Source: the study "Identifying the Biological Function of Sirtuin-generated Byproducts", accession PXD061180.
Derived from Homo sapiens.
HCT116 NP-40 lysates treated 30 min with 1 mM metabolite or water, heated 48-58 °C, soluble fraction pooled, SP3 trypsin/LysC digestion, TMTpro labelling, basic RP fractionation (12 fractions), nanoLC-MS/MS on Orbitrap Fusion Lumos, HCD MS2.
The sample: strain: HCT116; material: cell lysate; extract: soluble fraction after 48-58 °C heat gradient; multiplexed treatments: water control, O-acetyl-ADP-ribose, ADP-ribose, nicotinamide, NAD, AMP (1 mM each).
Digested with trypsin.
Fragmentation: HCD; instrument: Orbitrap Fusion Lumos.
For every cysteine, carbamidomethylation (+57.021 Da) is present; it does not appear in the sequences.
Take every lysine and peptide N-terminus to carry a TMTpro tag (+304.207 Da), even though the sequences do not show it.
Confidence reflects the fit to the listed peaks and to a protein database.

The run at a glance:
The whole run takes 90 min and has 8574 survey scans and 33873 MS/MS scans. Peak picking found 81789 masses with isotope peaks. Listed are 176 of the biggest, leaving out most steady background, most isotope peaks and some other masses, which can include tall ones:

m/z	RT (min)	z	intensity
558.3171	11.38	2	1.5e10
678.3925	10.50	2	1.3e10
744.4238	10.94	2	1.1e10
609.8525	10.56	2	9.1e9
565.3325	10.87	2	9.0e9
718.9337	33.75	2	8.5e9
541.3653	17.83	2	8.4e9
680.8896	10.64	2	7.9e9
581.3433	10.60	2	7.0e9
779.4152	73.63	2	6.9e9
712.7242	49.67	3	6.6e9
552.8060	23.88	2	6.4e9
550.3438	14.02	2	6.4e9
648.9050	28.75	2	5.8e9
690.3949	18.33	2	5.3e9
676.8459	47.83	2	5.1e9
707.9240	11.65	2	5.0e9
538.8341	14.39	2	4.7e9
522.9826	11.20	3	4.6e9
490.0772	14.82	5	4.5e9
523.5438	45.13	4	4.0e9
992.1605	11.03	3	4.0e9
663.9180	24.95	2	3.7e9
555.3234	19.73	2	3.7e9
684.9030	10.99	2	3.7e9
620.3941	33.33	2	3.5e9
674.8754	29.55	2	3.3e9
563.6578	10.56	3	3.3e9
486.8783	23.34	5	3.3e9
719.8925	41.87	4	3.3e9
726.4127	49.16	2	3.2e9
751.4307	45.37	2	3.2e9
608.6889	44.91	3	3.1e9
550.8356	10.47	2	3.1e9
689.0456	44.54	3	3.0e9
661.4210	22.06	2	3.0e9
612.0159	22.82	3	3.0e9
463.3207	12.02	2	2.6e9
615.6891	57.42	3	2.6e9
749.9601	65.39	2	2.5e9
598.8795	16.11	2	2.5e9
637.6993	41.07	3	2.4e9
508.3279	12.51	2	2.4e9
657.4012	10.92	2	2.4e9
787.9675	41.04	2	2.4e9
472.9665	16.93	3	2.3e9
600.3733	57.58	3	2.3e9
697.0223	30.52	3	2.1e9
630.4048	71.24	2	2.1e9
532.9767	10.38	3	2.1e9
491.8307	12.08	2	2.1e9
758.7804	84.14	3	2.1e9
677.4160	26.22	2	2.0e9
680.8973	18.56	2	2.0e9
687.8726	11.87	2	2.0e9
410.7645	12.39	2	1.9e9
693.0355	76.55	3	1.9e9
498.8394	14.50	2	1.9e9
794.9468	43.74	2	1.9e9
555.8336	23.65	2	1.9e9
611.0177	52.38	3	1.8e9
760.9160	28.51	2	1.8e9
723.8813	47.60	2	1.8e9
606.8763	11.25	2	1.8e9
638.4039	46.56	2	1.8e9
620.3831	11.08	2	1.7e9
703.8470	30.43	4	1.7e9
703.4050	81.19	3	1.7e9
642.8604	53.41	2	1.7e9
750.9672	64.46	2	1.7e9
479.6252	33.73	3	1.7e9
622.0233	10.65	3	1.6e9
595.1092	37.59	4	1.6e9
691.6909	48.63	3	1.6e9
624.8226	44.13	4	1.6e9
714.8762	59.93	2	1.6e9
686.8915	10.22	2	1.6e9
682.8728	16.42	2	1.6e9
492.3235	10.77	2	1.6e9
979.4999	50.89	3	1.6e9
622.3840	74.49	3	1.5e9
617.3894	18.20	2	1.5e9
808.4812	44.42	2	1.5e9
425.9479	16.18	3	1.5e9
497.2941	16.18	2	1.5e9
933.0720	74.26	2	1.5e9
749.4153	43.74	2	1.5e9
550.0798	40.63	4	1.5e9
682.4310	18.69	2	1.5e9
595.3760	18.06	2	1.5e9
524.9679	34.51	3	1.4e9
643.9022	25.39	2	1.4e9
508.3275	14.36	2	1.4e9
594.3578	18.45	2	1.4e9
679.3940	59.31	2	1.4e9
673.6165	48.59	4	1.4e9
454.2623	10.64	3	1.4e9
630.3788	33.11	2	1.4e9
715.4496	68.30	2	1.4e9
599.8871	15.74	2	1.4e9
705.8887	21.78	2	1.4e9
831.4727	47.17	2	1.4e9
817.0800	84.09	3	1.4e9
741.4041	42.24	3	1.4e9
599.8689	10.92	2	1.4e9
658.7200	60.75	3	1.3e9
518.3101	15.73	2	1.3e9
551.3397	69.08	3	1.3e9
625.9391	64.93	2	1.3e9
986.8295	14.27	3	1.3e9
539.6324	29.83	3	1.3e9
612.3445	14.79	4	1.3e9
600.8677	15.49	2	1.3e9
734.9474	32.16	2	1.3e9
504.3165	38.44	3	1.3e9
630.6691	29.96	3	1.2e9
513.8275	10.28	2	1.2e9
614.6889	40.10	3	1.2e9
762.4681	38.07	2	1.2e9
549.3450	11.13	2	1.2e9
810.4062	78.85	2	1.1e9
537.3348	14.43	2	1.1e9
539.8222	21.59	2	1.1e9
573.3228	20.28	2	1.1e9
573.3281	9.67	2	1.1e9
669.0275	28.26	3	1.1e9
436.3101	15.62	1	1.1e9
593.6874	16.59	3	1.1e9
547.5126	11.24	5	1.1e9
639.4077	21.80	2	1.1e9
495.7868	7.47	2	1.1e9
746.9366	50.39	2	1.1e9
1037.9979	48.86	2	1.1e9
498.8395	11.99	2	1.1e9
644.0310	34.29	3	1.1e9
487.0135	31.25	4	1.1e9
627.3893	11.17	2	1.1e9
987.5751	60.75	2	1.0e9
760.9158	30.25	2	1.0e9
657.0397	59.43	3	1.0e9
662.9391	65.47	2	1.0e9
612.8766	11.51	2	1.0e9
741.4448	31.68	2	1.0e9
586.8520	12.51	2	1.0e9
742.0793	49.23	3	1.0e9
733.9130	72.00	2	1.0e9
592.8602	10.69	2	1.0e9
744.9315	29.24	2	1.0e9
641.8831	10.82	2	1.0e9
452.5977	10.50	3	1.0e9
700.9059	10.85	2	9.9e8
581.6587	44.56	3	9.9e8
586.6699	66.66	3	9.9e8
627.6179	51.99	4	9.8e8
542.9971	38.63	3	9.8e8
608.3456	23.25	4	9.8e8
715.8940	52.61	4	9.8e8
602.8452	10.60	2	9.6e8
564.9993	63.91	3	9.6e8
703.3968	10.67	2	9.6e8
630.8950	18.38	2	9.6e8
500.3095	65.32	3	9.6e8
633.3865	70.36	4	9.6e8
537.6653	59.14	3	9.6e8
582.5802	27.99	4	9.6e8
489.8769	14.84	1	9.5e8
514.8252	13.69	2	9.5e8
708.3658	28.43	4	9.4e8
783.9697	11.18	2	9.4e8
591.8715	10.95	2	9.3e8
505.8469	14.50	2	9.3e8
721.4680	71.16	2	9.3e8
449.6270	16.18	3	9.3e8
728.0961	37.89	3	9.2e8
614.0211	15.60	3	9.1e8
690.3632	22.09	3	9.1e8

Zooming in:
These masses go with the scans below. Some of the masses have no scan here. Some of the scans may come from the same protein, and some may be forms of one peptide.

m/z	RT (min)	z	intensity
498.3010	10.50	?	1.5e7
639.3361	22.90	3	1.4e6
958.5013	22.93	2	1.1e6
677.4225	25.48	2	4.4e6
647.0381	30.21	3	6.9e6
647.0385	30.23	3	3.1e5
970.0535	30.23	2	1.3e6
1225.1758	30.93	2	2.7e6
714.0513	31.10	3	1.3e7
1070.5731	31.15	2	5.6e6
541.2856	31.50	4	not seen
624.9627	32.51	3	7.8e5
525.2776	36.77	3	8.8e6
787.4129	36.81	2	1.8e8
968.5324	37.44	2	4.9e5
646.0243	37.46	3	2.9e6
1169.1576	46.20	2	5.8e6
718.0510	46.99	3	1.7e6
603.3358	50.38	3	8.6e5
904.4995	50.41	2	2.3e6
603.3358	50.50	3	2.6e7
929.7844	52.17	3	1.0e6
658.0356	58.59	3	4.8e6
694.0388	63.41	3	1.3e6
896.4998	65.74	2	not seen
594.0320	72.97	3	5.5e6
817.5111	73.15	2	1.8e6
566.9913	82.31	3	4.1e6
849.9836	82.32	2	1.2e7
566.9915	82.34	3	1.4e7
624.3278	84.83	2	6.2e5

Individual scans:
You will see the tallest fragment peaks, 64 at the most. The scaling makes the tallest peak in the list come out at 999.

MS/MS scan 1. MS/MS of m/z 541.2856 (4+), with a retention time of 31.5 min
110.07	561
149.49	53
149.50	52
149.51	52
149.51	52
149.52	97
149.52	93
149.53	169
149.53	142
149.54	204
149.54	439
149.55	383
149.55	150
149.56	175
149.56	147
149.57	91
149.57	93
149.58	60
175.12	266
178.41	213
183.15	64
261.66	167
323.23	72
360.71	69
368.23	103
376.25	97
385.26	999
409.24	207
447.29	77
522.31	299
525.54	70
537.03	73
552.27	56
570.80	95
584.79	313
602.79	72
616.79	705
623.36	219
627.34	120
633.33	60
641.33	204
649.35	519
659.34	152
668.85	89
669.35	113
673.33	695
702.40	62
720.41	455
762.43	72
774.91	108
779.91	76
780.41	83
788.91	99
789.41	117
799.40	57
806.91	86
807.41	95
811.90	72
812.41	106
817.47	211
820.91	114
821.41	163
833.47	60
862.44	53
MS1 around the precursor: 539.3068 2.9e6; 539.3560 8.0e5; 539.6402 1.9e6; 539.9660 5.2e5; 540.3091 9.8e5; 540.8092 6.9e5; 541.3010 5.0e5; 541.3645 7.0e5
Candidate: AASDIAM(+15.99)TELPPTHPIR with a sodium ion in place of a proton (+21.982 Da) (unlocalised)
Match probability: 90%
From: 14-3-3 protein epsilon (YWHAE, P62258)
Peak assignments:
110.07	imm. H
175.12	y(1)
261.66	y(4)++
360.71	y(6)++
368.23	y(3)-NH3
376.25	b(1)
385.26	y(3)
409.24	y(7)++
447.29	b(2)
522.31	y(4)
537.03	precursor-NH3++++
623.36	y(5)
649.35	b(4)
702.40	y(6)-H2O
720.41	y(6)
762.43	b(5)
817.47	y(7)
833.47	b(6)

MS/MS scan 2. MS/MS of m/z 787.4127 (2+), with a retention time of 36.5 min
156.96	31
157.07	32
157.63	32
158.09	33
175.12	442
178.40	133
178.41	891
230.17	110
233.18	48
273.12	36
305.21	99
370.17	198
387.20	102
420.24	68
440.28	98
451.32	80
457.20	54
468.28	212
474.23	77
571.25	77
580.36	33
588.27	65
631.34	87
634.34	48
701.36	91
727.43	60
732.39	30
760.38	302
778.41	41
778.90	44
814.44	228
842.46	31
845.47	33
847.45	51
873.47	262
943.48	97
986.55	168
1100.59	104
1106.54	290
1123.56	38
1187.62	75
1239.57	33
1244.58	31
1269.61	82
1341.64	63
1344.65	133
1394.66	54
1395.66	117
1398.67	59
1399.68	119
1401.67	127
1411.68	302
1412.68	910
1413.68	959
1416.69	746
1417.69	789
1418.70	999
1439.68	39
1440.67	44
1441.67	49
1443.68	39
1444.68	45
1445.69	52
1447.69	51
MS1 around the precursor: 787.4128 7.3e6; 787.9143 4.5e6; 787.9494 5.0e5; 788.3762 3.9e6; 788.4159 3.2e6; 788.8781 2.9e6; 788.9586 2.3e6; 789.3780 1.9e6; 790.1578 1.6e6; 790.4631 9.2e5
Candidate: YYEILNSPDR
Match probability: 99%
From: 14-3-3 protein epsilon (YWHAE, P62258)
Peak assignments:
158.09	y(1)-NH3
175.12	y(1)
273.12	y(2)-NH3
305.21	cleaved tag
370.17	y(3)-NH3
387.20	y(3)
440.28	a(1)
457.20	y(4)-NH3
468.28	b(1)
474.23	y(4)
571.25	y(5)-NH3
588.27	y(5)
631.34	b(2)
701.36	y(6)
732.39	a(3)
760.38	b(3)
778.41	precursor-H2O++
778.90	precursor-NH3++
814.44	y(7)
845.47	a(4)
873.47	b(4)
943.48	y(8)
986.55	b(5)
1100.59	b(6)
1106.54	y(9)
1187.62	b(7)

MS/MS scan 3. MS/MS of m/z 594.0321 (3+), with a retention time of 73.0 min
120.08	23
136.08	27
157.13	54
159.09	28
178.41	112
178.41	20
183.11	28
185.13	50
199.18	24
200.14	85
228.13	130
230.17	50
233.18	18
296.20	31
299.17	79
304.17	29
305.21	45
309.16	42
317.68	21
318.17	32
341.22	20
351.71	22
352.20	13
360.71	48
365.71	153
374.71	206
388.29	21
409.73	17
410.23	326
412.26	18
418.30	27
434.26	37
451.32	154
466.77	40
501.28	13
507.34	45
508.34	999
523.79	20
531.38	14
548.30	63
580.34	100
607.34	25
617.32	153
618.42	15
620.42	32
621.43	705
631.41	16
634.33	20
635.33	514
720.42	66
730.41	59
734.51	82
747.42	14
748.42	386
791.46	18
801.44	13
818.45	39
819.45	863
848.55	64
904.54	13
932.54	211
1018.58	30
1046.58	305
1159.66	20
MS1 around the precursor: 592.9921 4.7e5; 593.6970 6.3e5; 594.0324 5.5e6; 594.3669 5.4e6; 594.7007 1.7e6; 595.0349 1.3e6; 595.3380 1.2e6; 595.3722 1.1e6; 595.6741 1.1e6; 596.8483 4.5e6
Candidate: ENSIALNILGK
Match probability: 99%
From: Outer dynein arm-docking complex subunit 2 (ODAD2, Q5T2S8)
Peak assignments:
157.13	internal IA-CO
185.13	internal IA
200.14	internal LN-CO
228.13	internal LN
299.17	internal ALN
305.21	cleaved tag
341.22	internal LNI
412.26	internal IALN
434.26	b(1)
451.32	y(1)
508.34	y(2)
548.30	b(2)
607.34	a(3)
617.32	b(3)-H2O
621.43	y(3)
635.33	b(3)
720.42	a(4)
730.41	b(4)-H2O
734.51	y(4)
748.42	b(4)
791.46	a(5)
801.44	b(5)-H2O
819.45	b(5)
848.55	y(5)
904.54	a(6)
932.54	b(6)
1018.58	a(7)
1046.58	b(7)
1159.66	b(8)

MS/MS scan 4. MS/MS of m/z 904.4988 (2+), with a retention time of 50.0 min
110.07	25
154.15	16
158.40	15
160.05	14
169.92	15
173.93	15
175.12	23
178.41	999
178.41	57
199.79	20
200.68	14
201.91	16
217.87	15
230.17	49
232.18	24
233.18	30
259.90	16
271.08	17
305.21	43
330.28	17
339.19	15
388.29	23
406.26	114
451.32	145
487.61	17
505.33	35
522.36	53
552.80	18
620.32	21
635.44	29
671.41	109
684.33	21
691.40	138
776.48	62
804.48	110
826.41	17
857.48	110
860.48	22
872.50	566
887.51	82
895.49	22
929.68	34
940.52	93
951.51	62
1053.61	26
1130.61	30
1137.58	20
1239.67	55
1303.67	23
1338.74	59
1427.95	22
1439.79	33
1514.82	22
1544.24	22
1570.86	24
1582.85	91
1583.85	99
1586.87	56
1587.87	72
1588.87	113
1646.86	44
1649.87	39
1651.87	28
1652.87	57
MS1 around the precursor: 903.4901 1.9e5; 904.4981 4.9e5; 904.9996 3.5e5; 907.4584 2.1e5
Candidate: TVGEIM(+15.99)WGYK
Match probability: 99%
From: Scavenger receptor class B member 1 (SCARB1, Q8WTV0)
Peak assignments:
305.21	cleaved tag
406.26	b(1)
451.32	y(1)
505.33	b(2)
671.41	y(3)
691.40	b(4)
776.48	a(5)
804.48	b(5)
857.48	y(4)
872.50	precursor-CH4SO++
887.51	b(6)-CH4SO
895.49	precursor-H2O++
940.52	y(5)-CH4SO
951.51	b(6)
1053.61	y(6)-CH4SO
1130.61	b(8)-CH4SO
1137.58	b(7)
1239.67	y(8)-CH4SO
1303.67	y(8)
1338.74	y(9)-CH4SO

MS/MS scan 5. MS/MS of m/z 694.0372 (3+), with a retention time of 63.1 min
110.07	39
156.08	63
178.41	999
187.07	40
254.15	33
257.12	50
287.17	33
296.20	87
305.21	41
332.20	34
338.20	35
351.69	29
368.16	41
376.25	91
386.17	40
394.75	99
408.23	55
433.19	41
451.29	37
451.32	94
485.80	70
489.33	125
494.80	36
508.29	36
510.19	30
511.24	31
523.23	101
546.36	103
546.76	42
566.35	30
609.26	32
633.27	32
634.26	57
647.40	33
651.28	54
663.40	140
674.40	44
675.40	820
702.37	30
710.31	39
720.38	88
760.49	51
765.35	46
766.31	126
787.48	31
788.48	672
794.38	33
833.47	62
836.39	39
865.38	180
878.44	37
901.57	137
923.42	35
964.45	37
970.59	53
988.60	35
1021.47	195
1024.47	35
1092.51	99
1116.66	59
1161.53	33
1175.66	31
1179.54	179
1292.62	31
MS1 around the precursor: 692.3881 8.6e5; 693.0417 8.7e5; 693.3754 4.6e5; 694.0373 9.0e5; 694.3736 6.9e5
Candidate: AIGELLSAGVVDQHETH
Match probability: 99%
From: Succinyl-CoA:glutarate CoA-transferase (SUGCT, Q9HAC7)
Peak assignments:
110.07	imm. H
156.08	y(1)
187.07	internal GE
257.12	y(2)
305.21	cleaved tag
368.16	y(3)-H2O
376.25	b(1)
386.17	y(3)
433.19	y(7)++
489.33	b(2)
510.19	internal DQHE
511.24	y(9)++
523.23	y(4)
546.36	b(3)
546.76	y(10)++
633.27	y(5)-H2O
634.26	y(5)-NH3
647.40	a(4)
651.28	y(5)
675.40	b(4)
760.49	a(5)
766.31	y(6)
788.48	b(5)
865.38	y(7)
901.57	b(6)
964.45	y(8)
970.59	b(7)-H2O
988.60	b(7)
1021.47	y(9)
1092.51	y(10)
1116.66	b(9)
1161.53	y(11)-H2O
1179.54	y(11)
1292.62	y(12)

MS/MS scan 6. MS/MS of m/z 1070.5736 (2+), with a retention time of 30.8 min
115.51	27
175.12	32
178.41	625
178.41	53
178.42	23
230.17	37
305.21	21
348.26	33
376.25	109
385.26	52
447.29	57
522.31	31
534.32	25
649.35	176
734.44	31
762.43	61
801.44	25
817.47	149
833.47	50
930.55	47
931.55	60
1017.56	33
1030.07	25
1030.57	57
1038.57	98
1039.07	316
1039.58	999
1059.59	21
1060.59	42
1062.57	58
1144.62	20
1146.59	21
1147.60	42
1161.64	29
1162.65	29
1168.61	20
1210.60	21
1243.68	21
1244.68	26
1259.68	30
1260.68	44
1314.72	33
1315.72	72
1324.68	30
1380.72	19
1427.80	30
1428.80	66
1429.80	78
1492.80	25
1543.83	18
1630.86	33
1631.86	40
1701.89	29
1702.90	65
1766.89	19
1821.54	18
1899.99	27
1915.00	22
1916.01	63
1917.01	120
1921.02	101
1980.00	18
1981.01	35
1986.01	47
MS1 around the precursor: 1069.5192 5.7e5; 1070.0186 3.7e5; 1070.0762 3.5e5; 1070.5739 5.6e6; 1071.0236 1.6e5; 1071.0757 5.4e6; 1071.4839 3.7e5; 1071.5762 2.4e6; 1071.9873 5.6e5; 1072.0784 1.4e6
Against scan 1, this peptide measures about 21.98 Da lighter. The peaks in common include that scan's b(2), b(4), b(5), b(6), y(1), y(3), y(4) and y(7).
Candidate: AASDIAM(+15.99)TELPPTHPIR
Match probability: 99%
From: 14-3-3 protein epsilon (YWHAE, P62258)
Peak assignments:
175.12	y(1)
305.21	cleaved tag
348.26	a(1)
376.25	b(1)
385.26	y(3)
447.29	b(2)
522.31	y(4)
534.32	b(3)
649.35	b(4)
734.44	a(5)
762.43	b(5)
817.47	y(7)
833.47	b(6)
930.55	y(8)
1038.57	precursor-CH4SO++
1059.59	y(9)
1146.59	b(9)-CH4SO
1210.60	b(9)
1243.68	y(11)-CH4SO
1244.68	y(11)-CH4SO isotope
1259.68	b(10)-CH4SO
1260.68	b(10)-CH4SO isotope
1314.72	y(12)-CH4SO
1427.80	y(13)-CH4SO

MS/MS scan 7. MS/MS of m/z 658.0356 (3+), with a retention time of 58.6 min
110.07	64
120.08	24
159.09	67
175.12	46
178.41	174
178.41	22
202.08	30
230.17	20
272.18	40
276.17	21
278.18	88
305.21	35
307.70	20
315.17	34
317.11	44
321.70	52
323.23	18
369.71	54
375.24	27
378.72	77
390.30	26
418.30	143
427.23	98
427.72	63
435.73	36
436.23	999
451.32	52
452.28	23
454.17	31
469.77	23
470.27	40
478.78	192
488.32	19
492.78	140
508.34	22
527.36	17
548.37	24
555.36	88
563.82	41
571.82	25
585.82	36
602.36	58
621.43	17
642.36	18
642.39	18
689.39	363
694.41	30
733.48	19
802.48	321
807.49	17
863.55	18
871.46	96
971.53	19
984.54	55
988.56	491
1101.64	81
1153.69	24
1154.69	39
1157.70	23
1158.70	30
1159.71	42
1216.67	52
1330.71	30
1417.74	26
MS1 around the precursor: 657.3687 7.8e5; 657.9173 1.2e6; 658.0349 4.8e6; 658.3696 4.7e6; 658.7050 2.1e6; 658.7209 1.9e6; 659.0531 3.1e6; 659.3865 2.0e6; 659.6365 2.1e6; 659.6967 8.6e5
Candidate: IHSNDIWISNIVTR
Match probability: 99%
From: Dipeptidyl peptidase 8 (DPP8, Q6V1X1)
Peak assignments:
110.07	imm. H
159.09	imm. W
175.12	y(1)
202.08	internal SN
276.17	y(2)
278.18	b(2)++
305.21	cleaved tag
315.17	internal ISN
317.11	internal SND
321.70	b(3)++
369.71	b(4)-H2O++
375.24	y(3)
378.72	b(4)++
390.30	a(1)
418.30	b(1)
427.23	b(5)-H2O++
427.72	b(5)-NH3++
436.23	b(5)++
454.17	internal HSND
488.32	y(4)
492.78	b(6)++
527.36	a(2)
555.36	b(2)
585.82	b(7)++
602.36	y(5)
642.36	b(8)++
642.39	b(3)
689.39	y(6)
802.48	y(7)
871.46	b(5)
971.53	y(8)-NH3
984.54	b(6)
988.56	y(8)
1101.64	y(9)
1216.67	y(10)
1330.71	y(11)
1417.74	y(12)

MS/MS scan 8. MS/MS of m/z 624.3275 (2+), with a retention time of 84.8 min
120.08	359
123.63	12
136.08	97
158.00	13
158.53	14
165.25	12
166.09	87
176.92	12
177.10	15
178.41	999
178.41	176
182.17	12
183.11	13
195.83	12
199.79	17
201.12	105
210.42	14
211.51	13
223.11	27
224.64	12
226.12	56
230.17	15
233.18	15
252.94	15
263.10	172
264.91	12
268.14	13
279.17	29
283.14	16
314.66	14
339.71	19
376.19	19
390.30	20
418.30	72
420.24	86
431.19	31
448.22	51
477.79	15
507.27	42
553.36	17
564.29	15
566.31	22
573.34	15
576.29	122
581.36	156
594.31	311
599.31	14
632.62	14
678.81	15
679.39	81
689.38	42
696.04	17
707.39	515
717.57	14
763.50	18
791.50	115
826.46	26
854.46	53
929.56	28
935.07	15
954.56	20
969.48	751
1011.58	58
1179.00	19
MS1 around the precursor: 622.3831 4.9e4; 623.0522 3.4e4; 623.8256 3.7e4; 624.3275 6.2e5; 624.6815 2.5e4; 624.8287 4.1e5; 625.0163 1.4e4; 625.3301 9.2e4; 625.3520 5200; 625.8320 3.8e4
Candidate: DSSLFDIF
Match probability: 99%
From: Exportin-7 (XPO7, Q9UIA9)
Peak assignments:
120.08	imm. F
166.09	y(1)
183.11	internal SL-H2O
201.12	internal SL
263.10	internal FD
279.17	y(2)
376.19	y(3)-H2O
420.24	b(1)
507.27	b(2)
566.31	a(3)
576.29	b(3)-H2O
594.31	b(3)
679.39	a(4)
689.38	b(4)-H2O
707.39	b(4)
826.46	a(5)
854.46	b(5)
969.48	b(6)

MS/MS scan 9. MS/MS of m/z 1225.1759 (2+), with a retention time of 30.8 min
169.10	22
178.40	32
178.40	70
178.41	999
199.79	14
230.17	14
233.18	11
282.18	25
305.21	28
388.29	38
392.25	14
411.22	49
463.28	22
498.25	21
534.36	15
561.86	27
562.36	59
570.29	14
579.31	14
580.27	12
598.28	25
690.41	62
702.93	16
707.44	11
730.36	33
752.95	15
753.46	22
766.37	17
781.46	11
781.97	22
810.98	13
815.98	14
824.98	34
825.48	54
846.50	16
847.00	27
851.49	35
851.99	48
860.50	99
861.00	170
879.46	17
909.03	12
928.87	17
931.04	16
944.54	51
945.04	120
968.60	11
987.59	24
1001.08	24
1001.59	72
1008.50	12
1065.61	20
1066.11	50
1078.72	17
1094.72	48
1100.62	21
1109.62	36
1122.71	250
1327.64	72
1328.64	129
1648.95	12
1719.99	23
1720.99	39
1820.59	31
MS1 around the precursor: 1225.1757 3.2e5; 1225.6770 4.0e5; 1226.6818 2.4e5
Candidate: SAVQKPPSTGSAPAIESVD
Match probability: 99%
From: Gamma-taxilin (TXLNG, Q9NUQ3)
Peak assignments:
282.18	internal PAI
305.21	cleaved tag
392.25	b(1)
411.22	internal PAIE
463.28	b(2)
498.25	internal PAIES
534.36	a(3)
562.36	b(3)
690.41	b(4)
730.36	y(7)
752.95	b(9)++
753.46	b(9)++ isotope
781.46	b(10)++
815.98	b(11)-H2O++
824.98	b(11)++
825.48	b(11)++ isotope
851.49	b(12)-H2O++
851.99	b(12)-H2O++ isotope
860.50	b(12)++
861.00	b(12)++ isotope
909.03	b(13)++
944.54	b(14)++
1001.08	b(15)++
1065.61	b(16)++
1066.11	b(16)++ isotope
1094.72	a(5)
1100.62	b(17)-NH3++
1122.71	b(5)
1327.64	y(14)
1648.95	b(11)
1719.99	b(12)
1720.99	b(12) isotope

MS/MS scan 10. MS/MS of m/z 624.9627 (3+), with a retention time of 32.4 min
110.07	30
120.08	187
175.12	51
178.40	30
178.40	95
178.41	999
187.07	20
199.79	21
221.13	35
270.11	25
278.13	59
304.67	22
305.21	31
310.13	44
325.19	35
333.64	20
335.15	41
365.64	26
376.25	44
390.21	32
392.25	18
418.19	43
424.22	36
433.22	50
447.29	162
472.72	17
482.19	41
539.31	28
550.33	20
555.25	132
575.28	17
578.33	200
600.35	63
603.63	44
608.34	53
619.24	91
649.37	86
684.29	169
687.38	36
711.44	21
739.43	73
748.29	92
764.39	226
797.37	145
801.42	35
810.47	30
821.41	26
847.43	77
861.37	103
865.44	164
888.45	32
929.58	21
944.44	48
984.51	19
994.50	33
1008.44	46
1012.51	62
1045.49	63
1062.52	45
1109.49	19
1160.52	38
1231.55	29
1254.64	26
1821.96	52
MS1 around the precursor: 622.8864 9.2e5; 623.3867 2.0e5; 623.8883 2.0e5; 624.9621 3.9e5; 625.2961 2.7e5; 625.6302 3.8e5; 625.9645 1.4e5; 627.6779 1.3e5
Candidate: not identified

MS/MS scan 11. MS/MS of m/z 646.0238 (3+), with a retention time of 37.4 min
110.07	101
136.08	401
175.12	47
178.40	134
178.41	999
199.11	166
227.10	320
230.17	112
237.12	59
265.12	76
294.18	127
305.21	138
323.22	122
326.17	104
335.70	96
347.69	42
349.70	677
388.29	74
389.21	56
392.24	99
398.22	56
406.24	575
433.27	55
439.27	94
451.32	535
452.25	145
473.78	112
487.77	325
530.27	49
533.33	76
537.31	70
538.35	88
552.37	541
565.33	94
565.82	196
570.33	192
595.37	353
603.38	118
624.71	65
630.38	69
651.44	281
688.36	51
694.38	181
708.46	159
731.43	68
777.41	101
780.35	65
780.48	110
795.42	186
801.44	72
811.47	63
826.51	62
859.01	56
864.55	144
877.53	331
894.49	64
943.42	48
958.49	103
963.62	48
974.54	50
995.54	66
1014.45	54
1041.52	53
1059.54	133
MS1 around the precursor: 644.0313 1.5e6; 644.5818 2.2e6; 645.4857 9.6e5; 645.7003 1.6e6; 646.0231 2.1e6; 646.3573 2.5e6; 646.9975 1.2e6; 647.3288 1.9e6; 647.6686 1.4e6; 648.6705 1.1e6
Candidate: M(+15.99)LETYTPEVTK
Match probability: 99%
From: Exportin-7 (XPO7, Q9UIA9)
Peak assignments:
136.08	imm. Y
305.21	cleaved tag
326.17	internal PEV
439.27	y(5)++
451.32	y(1)
452.25	b(1)
552.37	y(2)
565.33	b(2)
630.38	b(3)-CH4SO
651.44	y(3)
694.38	b(3)
731.43	b(4)-CH4SO
777.41	b(4)-H2O
780.48	y(4)
795.42	b(4)
877.53	y(5)
894.49	b(5)-CH4SO
958.49	b(5)
995.54	b(6)-CH4SO
1041.52	b(6)-H2O
1059.54	b(6)

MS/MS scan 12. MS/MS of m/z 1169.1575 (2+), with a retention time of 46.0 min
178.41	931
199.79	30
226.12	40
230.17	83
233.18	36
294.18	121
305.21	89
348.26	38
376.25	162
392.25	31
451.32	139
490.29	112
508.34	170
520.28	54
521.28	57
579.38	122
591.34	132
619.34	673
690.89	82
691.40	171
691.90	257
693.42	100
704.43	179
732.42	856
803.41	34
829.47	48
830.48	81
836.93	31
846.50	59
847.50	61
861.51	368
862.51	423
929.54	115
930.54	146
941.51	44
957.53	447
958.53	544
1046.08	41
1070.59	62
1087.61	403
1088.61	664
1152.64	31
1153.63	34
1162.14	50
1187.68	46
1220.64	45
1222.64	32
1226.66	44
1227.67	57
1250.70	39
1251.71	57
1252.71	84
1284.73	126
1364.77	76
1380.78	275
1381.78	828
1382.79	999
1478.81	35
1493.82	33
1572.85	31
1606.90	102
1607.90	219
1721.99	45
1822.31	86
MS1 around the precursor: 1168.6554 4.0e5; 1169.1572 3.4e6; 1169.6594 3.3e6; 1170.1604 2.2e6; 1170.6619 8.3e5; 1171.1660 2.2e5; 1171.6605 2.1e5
Candidate: ANELPQPPVPEPANAGK
Match probability: 99%
From: General transcription factor II-I (GTF2I, P78347)
Peak assignments:
294.18	internal PPV
305.21	cleaved tag
348.26	a(1)
376.25	b(1)
451.32	y(1)
490.29	b(2)
508.34	y(2)
520.28	internal PPVPE
579.38	y(3)
591.34	a(3)
619.34	b(3)
690.89	y(11)++
693.42	y(4)
704.43	a(4)
732.42	b(4)
829.47	b(5)
861.51	y(6)
929.54	a(6)
957.53	b(6)
1070.59	y(8)-NH3
1087.61	y(8)
1250.70	b(9)
1251.71	b(9) isotope
1252.71	b(9) 2nd isotope
1380.78	y(11)

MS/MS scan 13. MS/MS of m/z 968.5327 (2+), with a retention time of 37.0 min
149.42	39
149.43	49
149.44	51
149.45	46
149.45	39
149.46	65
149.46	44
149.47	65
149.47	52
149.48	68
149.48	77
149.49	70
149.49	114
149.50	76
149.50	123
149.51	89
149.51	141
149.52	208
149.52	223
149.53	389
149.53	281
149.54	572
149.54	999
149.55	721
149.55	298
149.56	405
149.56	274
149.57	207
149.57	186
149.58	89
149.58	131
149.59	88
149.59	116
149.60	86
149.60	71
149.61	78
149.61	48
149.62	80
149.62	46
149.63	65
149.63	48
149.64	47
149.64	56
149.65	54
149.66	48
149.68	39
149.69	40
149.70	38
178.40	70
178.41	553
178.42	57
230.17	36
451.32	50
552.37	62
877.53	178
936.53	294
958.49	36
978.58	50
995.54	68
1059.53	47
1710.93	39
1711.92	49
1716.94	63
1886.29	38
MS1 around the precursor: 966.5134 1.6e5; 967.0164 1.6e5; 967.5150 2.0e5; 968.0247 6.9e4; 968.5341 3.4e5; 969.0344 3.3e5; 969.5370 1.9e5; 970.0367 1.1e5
Candidate: M(+15.99)LETYTPEVTK
Match probability: 35%
From: Exportin-7 (XPO7, Q9UIA9), if the peptide is right
Peak assignments:
451.32	y(1)
552.37	y(2)
877.53	y(5)
936.53	precursor-CH4SO++
958.49	b(5)
978.58	y(6)
995.54	b(6)-CH4SO
1059.53	b(6)

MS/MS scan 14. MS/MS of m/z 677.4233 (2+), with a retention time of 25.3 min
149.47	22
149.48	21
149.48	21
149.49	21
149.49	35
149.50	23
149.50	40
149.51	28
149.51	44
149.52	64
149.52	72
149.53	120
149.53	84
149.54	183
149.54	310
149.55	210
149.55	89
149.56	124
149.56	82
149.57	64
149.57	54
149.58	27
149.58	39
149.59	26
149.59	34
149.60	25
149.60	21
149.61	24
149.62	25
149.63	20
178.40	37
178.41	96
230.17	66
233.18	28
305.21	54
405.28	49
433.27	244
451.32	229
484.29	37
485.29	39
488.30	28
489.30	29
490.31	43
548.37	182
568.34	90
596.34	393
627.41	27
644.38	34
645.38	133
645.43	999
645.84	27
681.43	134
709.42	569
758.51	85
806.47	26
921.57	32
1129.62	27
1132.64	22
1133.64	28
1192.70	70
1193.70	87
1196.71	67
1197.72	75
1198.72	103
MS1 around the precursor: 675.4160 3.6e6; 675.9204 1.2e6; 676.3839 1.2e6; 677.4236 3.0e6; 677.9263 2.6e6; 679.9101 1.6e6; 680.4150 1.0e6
Candidate: AGYLPPK
Match probability: 95%
From: Phospholipid scramblase 3 (PLSCR3, Q9NRY6)
Peak assignments:
305.21	cleaved tag
405.28	a(2)
433.27	b(2)
451.32	y(1)
548.37	y(2)
568.34	a(3)
596.34	b(3)
627.41	y(3)-H2O
645.43	y(3)
681.43	a(4)
709.42	b(4)
758.51	y(4)
806.47	b(5)
921.57	y(5)

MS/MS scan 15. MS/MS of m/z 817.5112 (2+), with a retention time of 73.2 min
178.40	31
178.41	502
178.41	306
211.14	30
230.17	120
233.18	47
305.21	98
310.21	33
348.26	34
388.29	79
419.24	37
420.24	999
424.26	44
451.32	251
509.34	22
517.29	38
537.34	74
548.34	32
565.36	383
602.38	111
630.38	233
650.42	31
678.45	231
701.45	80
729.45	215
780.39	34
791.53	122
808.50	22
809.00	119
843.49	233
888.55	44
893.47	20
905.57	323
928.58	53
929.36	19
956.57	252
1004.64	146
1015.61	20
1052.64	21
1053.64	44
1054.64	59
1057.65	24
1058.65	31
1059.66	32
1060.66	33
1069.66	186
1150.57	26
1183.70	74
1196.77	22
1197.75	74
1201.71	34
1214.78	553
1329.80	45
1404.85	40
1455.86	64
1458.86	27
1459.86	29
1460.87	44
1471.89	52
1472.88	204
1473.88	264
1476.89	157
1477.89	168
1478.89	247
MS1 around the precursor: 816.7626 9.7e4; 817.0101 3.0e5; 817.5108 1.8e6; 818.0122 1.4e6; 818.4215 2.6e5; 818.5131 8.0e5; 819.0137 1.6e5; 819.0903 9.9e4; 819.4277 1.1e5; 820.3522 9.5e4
Candidate: DPLVNLINK
Match probability: 99%
From: Scavenger receptor class B member 1 (SCARB1, Q8WTV0)
Peak assignments:
211.14	internal PL
305.21	cleaved tag
310.21	internal PLV
420.24	b(1)
424.26	internal PLVN
451.32	y(1)
517.29	b(2)
537.34	internal PLVNL
548.34	y(2)-NH3
565.36	y(2)
602.38	a(3)
630.38	b(3)
650.42	internal PLVNLI
678.45	y(3)
701.45	a(4)
729.45	b(4)
791.53	y(4)
808.50	precursor-H2O++
809.00	precursor-NH3++
843.49	b(5)
888.55	y(5)-NH3
905.57	y(5)
928.58	a(6)
956.57	b(6)
1004.64	y(6)
1052.64	b(7)-NH3
1069.66	b(7)
1183.70	b(8)
1197.75	y(8)-NH3
1214.78	y(8)

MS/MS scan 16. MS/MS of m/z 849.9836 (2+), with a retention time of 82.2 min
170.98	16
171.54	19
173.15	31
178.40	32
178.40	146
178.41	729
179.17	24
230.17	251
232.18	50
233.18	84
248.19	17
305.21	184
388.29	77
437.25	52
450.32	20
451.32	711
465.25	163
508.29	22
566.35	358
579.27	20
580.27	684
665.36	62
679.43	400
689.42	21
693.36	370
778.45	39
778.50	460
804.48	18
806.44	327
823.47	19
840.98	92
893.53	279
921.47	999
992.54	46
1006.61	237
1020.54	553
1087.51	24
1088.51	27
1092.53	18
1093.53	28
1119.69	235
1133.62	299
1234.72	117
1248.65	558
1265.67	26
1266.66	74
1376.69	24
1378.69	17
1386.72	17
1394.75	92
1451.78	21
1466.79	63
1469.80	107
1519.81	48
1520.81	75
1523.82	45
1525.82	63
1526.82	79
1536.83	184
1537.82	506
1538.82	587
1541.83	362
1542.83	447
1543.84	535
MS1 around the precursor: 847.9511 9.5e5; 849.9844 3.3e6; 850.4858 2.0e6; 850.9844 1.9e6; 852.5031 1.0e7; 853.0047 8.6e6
Candidate: CDILDVLDK
Match probability: 99%
From: 14-3-3 protein epsilon (YWHAE, P62258)
Peak assignments:
305.21	cleaved tag
437.25	a(1)
451.32	y(1)
465.25	b(1)
566.35	y(2)
580.27	b(2)
665.36	a(3)
679.43	y(3)
693.36	b(3)
778.45	a(4)
778.50	y(4)
806.44	b(4)
840.98	precursor-H2O++
893.53	y(5)
921.47	b(5)
992.54	a(6)
1006.61	y(6)
1020.54	b(6)
1119.69	y(7)
1133.62	b(7)
1234.72	y(8)
1248.65	b(8)

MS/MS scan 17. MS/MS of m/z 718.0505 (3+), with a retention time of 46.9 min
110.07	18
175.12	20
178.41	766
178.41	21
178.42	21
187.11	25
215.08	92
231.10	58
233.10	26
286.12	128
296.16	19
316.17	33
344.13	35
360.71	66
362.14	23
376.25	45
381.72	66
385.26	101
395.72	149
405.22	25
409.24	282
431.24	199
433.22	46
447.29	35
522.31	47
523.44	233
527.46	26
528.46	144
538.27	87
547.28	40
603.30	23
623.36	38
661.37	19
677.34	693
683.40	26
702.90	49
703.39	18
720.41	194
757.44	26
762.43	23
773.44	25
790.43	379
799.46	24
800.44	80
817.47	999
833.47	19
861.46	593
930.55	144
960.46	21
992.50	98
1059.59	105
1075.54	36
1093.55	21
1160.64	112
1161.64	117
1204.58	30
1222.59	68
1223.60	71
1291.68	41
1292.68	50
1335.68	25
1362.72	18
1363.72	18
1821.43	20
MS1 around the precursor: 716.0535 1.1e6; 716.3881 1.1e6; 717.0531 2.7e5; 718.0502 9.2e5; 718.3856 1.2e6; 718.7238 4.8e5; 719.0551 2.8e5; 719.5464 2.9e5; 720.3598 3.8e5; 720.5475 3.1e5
Relative to scan 6, this peptide measures about 12.00 Da heavier. The peaks in common include scan 6's b(1), b(2), y(1), y(3), y(4), y(7), y(8) and y(9). Shifted by that mass: scan 6's b(9) to 1222.59.
Candidate: AAS(+27.99)DIAMTELPPTHPIR
Match probability: 90%
From: 14-3-3 protein epsilon (YWHAE, P62258)
Peak assignments:
110.07	imm. H
175.12	y(1)
215.08	internal MT-H2O
231.10	internal TE
233.10	internal MT
296.16	internal PPT
344.13	internal MTE-H2O
360.71	y(6)++
362.14	internal MTE
376.25	b(1)
385.26	y(3)
409.24	y(7)++
433.22	internal PPTH
447.29	b(2)
522.31	y(4)
623.36	y(5)
677.34	b(4)
703.39	y(6)-NH3
720.41	y(6)
762.43	a(5)
790.43	b(5)
799.46	y(7)-H2O
800.44	y(7)-NH3
817.47	y(7)
833.47	a(6)
861.46	b(6)
930.55	y(8)
992.50	b(7)
1059.59	y(9)
1075.54	b(8)-H2O
1093.55	b(8)
1160.64	y(10)
1161.64	y(10) isotope
1204.58	b(9)-H2O
1222.59	b(9)
1223.60	b(9) isotope
1291.68	y(11)
1292.68	y(11) isotope
1335.68	b(10)
1362.72	y(12)
1363.72	y(12) isotope

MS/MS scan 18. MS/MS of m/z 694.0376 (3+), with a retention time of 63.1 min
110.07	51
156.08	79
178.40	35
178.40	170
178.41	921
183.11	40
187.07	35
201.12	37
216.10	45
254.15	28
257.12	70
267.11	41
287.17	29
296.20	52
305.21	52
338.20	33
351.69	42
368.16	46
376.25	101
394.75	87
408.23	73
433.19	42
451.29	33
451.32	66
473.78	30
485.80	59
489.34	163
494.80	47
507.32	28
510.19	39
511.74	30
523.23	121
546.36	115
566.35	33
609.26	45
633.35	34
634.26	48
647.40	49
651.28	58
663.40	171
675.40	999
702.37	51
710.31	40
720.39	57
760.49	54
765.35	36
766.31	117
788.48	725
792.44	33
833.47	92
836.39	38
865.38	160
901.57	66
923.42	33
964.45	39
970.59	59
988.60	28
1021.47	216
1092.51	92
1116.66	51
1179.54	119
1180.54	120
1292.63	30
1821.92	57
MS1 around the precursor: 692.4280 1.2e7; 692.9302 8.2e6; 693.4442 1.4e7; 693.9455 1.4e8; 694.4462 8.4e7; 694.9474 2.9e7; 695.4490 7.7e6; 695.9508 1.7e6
The same precursor as scan 5 and at about the same time. The peaks in common include that scan's y(6), y(7), y(7)++, y(8), y(9), y(10), y(11) and y(12).
Candidate: AIGELLSAGVVDQHETH
Match probability: 99%
From: Succinyl-CoA:glutarate CoA-transferase (SUGCT, Q9HAC7)
Peak assignments:
110.07	imm. H
156.08	y(1)
183.11	internal LS-H2O
187.07	internal GE
201.12	internal LS
216.10	internal SAG
257.12	y(2)
267.11	internal HE
305.21	cleaved tag
368.16	y(3)-H2O
376.25	b(1)
433.19	y(7)++
489.34	b(2)
510.19	internal DQHE
523.23	y(4)
546.36	b(3)
634.26	y(5)-NH3
647.40	a(4)
651.28	y(5)
675.40	b(4)
760.49	a(5)
766.31	y(6)
788.48	b(5)
865.38	y(7)
901.57	b(6)
964.45	y(8)
970.59	b(7)-H2O
988.60	b(7)
1021.47	y(9)
1092.51	y(10)
1116.66	b(9)
1179.54	y(11)
1180.54	y(11) isotope
1292.63	y(12)

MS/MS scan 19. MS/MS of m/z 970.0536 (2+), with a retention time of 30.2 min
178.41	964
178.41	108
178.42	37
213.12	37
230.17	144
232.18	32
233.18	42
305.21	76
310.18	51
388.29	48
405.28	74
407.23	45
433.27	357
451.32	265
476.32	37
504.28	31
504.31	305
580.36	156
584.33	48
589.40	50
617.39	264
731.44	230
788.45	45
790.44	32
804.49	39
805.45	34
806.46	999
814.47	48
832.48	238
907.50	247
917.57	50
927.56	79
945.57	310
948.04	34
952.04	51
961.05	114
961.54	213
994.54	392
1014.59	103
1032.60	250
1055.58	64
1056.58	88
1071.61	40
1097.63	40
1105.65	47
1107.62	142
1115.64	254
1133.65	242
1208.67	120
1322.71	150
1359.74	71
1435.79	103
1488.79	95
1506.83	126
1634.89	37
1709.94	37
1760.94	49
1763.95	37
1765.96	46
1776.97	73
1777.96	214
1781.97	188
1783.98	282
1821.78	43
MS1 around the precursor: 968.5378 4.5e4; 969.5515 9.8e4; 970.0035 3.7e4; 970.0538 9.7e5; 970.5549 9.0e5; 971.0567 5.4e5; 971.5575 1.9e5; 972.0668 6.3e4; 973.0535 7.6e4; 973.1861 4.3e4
Candidate: QALNTLSTPEEK
Match probability: 99%
From: Gamma-taxilin (TXLNG, Q9NUQ3) (or a close relative)
Peak assignments:
305.21	cleaved tag
405.28	a(1)
433.27	b(1)
451.32	y(1)
476.32	a(2)
504.31	b(2)
580.36	y(2)
589.40	a(3)
617.39	b(3)
731.44	b(4)
788.45	y(4)-H2O
804.49	a(5)
806.46	y(4)
814.47	b(5)-H2O
832.48	b(5)
907.50	y(5)
917.57	a(6)
927.56	b(6)-H2O
945.57	b(6)
961.05	precursor-H2O++
961.54	precursor-NH3++
994.54	y(6)
1014.59	b(7)-H2O
1032.60	b(7)
1105.65	a(8)
1107.62	y(7)
1115.64	b(8)-H2O
1133.65	b(8)
1208.67	y(8)
1322.71	y(9)
1359.74	b(10)
1435.79	y(10)
1488.79	b(11)
1506.83	y(11)

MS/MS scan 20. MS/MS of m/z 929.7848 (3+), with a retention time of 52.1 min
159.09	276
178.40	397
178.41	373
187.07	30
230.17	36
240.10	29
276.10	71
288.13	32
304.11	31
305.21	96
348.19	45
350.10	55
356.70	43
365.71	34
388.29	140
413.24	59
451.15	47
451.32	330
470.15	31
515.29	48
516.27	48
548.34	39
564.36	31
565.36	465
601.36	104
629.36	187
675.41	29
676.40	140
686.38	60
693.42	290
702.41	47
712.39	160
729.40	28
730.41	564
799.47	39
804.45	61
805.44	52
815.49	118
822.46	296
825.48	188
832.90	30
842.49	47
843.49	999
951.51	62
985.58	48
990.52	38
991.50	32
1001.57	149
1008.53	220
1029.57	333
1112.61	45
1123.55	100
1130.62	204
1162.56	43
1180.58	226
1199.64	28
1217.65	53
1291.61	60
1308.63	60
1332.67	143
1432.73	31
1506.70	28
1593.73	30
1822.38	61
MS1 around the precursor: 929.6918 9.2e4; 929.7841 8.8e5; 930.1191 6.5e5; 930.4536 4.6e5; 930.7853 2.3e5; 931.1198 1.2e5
Candidate: D(-18.01)NLTLWTSDM(+15.99)QGDGEEQNK
Match probability: 90%
From: 14-3-3 protein epsilon (YWHAE, P62258)
Peak assignments:
159.09	imm. W
187.07	internal GE
276.10	internal M(+15.99)Q
288.13	internal WT
304.11	internal TSD
305.21	cleaved tag
350.10	internal SDM(+15.99)
451.15	internal TSDM(+15.99)
451.32	y(1)
516.27	b(2)
548.34	y(2)-NH3
565.36	y(2)
601.36	a(3)
629.36	b(3)
675.41	y(3)-H2O
676.40	y(3)-NH3
693.42	y(3)
702.41	a(4)
712.39	b(4)-H2O
730.41	b(4)
804.45	y(4)-H2O
805.44	y(4)-NH3
815.49	a(5)
822.46	y(4)
825.48	b(5)-H2O
843.49	b(5)
951.51	y(5)
990.52	y(6)-H2O
991.50	y(6)-NH3
1001.57	a(6)
1008.53	y(6)
1029.57	b(6)
1112.61	b(7)-H2O
1123.55	y(7)
1130.62	b(7)
1162.56	y(8)-H2O
1180.58	y(8)
1199.64	b(8)-H2O
1217.65	b(8)
1291.61	y(9)-NH3
1308.63	y(9)
1332.67	b(9)
1506.70	y(11)-CH4SO
1593.73	y(12)-CH4SO

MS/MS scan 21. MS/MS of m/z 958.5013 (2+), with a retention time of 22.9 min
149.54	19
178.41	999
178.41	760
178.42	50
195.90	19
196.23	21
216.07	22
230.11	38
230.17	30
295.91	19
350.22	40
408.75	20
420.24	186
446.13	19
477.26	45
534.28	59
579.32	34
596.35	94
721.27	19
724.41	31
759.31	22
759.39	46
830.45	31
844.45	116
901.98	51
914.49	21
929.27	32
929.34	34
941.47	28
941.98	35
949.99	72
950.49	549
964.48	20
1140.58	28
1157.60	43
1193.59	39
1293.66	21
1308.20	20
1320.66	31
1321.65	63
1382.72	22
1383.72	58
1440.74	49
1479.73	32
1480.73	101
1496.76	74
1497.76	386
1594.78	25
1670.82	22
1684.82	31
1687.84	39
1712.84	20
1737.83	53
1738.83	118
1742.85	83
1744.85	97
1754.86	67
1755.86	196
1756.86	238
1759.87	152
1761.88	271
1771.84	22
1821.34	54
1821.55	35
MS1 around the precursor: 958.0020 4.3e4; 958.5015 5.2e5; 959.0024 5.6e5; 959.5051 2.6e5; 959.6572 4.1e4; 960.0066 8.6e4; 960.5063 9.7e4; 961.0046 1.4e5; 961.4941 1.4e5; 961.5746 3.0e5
Candidate: DGGPQGFTQQPLRPN
Match probability: 90%
From: Dipeptidyl peptidase 8 (DPP8, Q6V1X1)
Peak assignments:
230.11	y(2)
420.24	b(1)
477.26	b(2)
534.28	b(3)
579.32	y(5)-NH3
596.35	y(5)
724.41	y(6)
759.39	b(5)
949.99	precursor-NH3++
1140.58	y(10)-NH3
1157.60	y(10)
1320.66	b(10)
1382.72	y(12)
1479.73	y(14)-NH3
1496.76	y(14)

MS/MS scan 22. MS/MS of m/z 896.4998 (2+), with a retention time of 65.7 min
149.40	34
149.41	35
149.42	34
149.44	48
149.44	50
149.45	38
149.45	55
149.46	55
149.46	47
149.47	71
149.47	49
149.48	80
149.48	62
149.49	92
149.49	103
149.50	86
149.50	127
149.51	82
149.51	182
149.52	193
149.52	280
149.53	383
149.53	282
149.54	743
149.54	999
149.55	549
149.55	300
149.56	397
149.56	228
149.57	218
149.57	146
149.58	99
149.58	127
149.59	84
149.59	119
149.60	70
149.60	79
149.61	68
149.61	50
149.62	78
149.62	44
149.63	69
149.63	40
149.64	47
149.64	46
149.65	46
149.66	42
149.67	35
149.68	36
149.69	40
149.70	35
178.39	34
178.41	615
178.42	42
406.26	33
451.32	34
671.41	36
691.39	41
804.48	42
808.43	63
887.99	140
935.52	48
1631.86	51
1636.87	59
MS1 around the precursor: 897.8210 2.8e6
Against scan 4, this peptide measures about 16.00 Da lighter. The peaks in common include scan 4's b(1), b(4), b(5), y(1) and y(3). Shifted by that mass: scan 4's b(6) to 935.52.
Candidate: TVGEIMWGYK
Match probability: 90%
From: Scavenger receptor class B member 1 (SCARB1, Q8WTV0)
Peak assignments:
406.26	b(1)
451.32	y(1)
671.41	y(3)
691.39	b(4)
804.48	b(5)
887.99	precursor-NH3++
935.52	b(6)

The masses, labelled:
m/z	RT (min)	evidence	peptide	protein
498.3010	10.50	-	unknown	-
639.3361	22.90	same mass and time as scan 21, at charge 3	DGGPQGFTQQPLRPN	DPP8
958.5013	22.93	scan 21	DGGPQGFTQQPLRPN	DPP8
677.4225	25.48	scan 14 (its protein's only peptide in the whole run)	AGYLPPK	PLSCR3 (rests on one peptide)
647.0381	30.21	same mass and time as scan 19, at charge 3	QALNTLSTPEEK	TXLNG (or a close relative)
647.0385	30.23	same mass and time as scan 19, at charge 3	QALNTLSTPEEK	TXLNG (or a close relative)
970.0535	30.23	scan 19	QALNTLSTPEEK	TXLNG (or a close relative)
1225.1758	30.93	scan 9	SAVQKPPSTGSAPAIESVD	TXLNG
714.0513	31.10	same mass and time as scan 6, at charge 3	AASDIAM(+15.99)TELPPTHPIR	YWHAE
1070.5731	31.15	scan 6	AASDIAM(+15.99)TELPPTHPIR	YWHAE
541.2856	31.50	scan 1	AASDIAM(+15.99)TELPPTHPIR with a sodium ion in place of a proton (+21.982 Da); the site is not settled	YWHAE
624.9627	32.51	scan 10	unknown	-
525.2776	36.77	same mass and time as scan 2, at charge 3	YYEILNSPDR	YWHAE
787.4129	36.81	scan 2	YYEILNSPDR	YWHAE
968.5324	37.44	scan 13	M(+15.99)LETYTPEVTK (only a guess)	XPO7, if the peptide is right
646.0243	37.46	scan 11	M(+15.99)LETYTPEVTK	XPO7
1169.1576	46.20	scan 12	ANELPQPPVPEPANAGK	GTF2I
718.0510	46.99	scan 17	AAS(+27.99)DIAMTELPPTHPIR	YWHAE
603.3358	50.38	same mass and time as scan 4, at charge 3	TVGEIM(+15.99)WGYK	SCARB1
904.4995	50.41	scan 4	TVGEIM(+15.99)WGYK	SCARB1
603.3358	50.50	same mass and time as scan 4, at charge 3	TVGEIM(+15.99)WGYK	SCARB1
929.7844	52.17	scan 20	D(-18.01)NLTLWTSDM(+15.99)QGDGEEQNK	YWHAE
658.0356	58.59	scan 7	IHSNDIWISNIVTR	DPP8
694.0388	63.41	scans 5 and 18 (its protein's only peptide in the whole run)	AIGELLSAGVVDQHETH	SUGCT (rests on one peptide)
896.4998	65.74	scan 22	TVGEIMWGYK	SCARB1
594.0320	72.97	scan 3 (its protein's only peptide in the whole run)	ENSIALNILGK	ODAD2 (rests on one peptide)
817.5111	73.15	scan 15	DPLVNLINK	SCARB1
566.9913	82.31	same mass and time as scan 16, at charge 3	CDILDVLDK	YWHAE
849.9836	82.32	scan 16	CDILDVLDK	YWHAE
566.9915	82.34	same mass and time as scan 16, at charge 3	CDILDVLDK	YWHAE
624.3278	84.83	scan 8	DSSLFDIF	XPO7

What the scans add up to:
- Scans 1, 2, 6, 16, 17 and 20: 4 peptides of 14-3-3 protein epsilon (YWHAE, P62258). These scans cover residues 98-106, 154-170, 181-190 and 226-244 of its 255 residues.
- Scans 4, 15 and 22: 2 peptides of Scavenger receptor class B member 1 (SCARB1, Q8WTV0). These scans cover residues 175-193 of its 552 residues.
- Scans 7 and 21: 2 peptides of Dipeptidyl peptidase 8 (DPP8, Q6V1X1). These scans cover residues 191-205 and 231-244 of its 898 residues.
- Scans 8 and 11: 2 peptides of Exportin-7 (XPO7, Q9UIA9). These scans cover residues 183-190 and 401-411 of its 1087 residues. Scan 13 may belong here too.
- Scans 9 and 19: 2 peptides of Gamma-taxilin (TXLNG, Q9NUQ3). These scans cover residues 144-155 and 510-528 of its 528 residues. 1 of the peptides could also come from a close relative.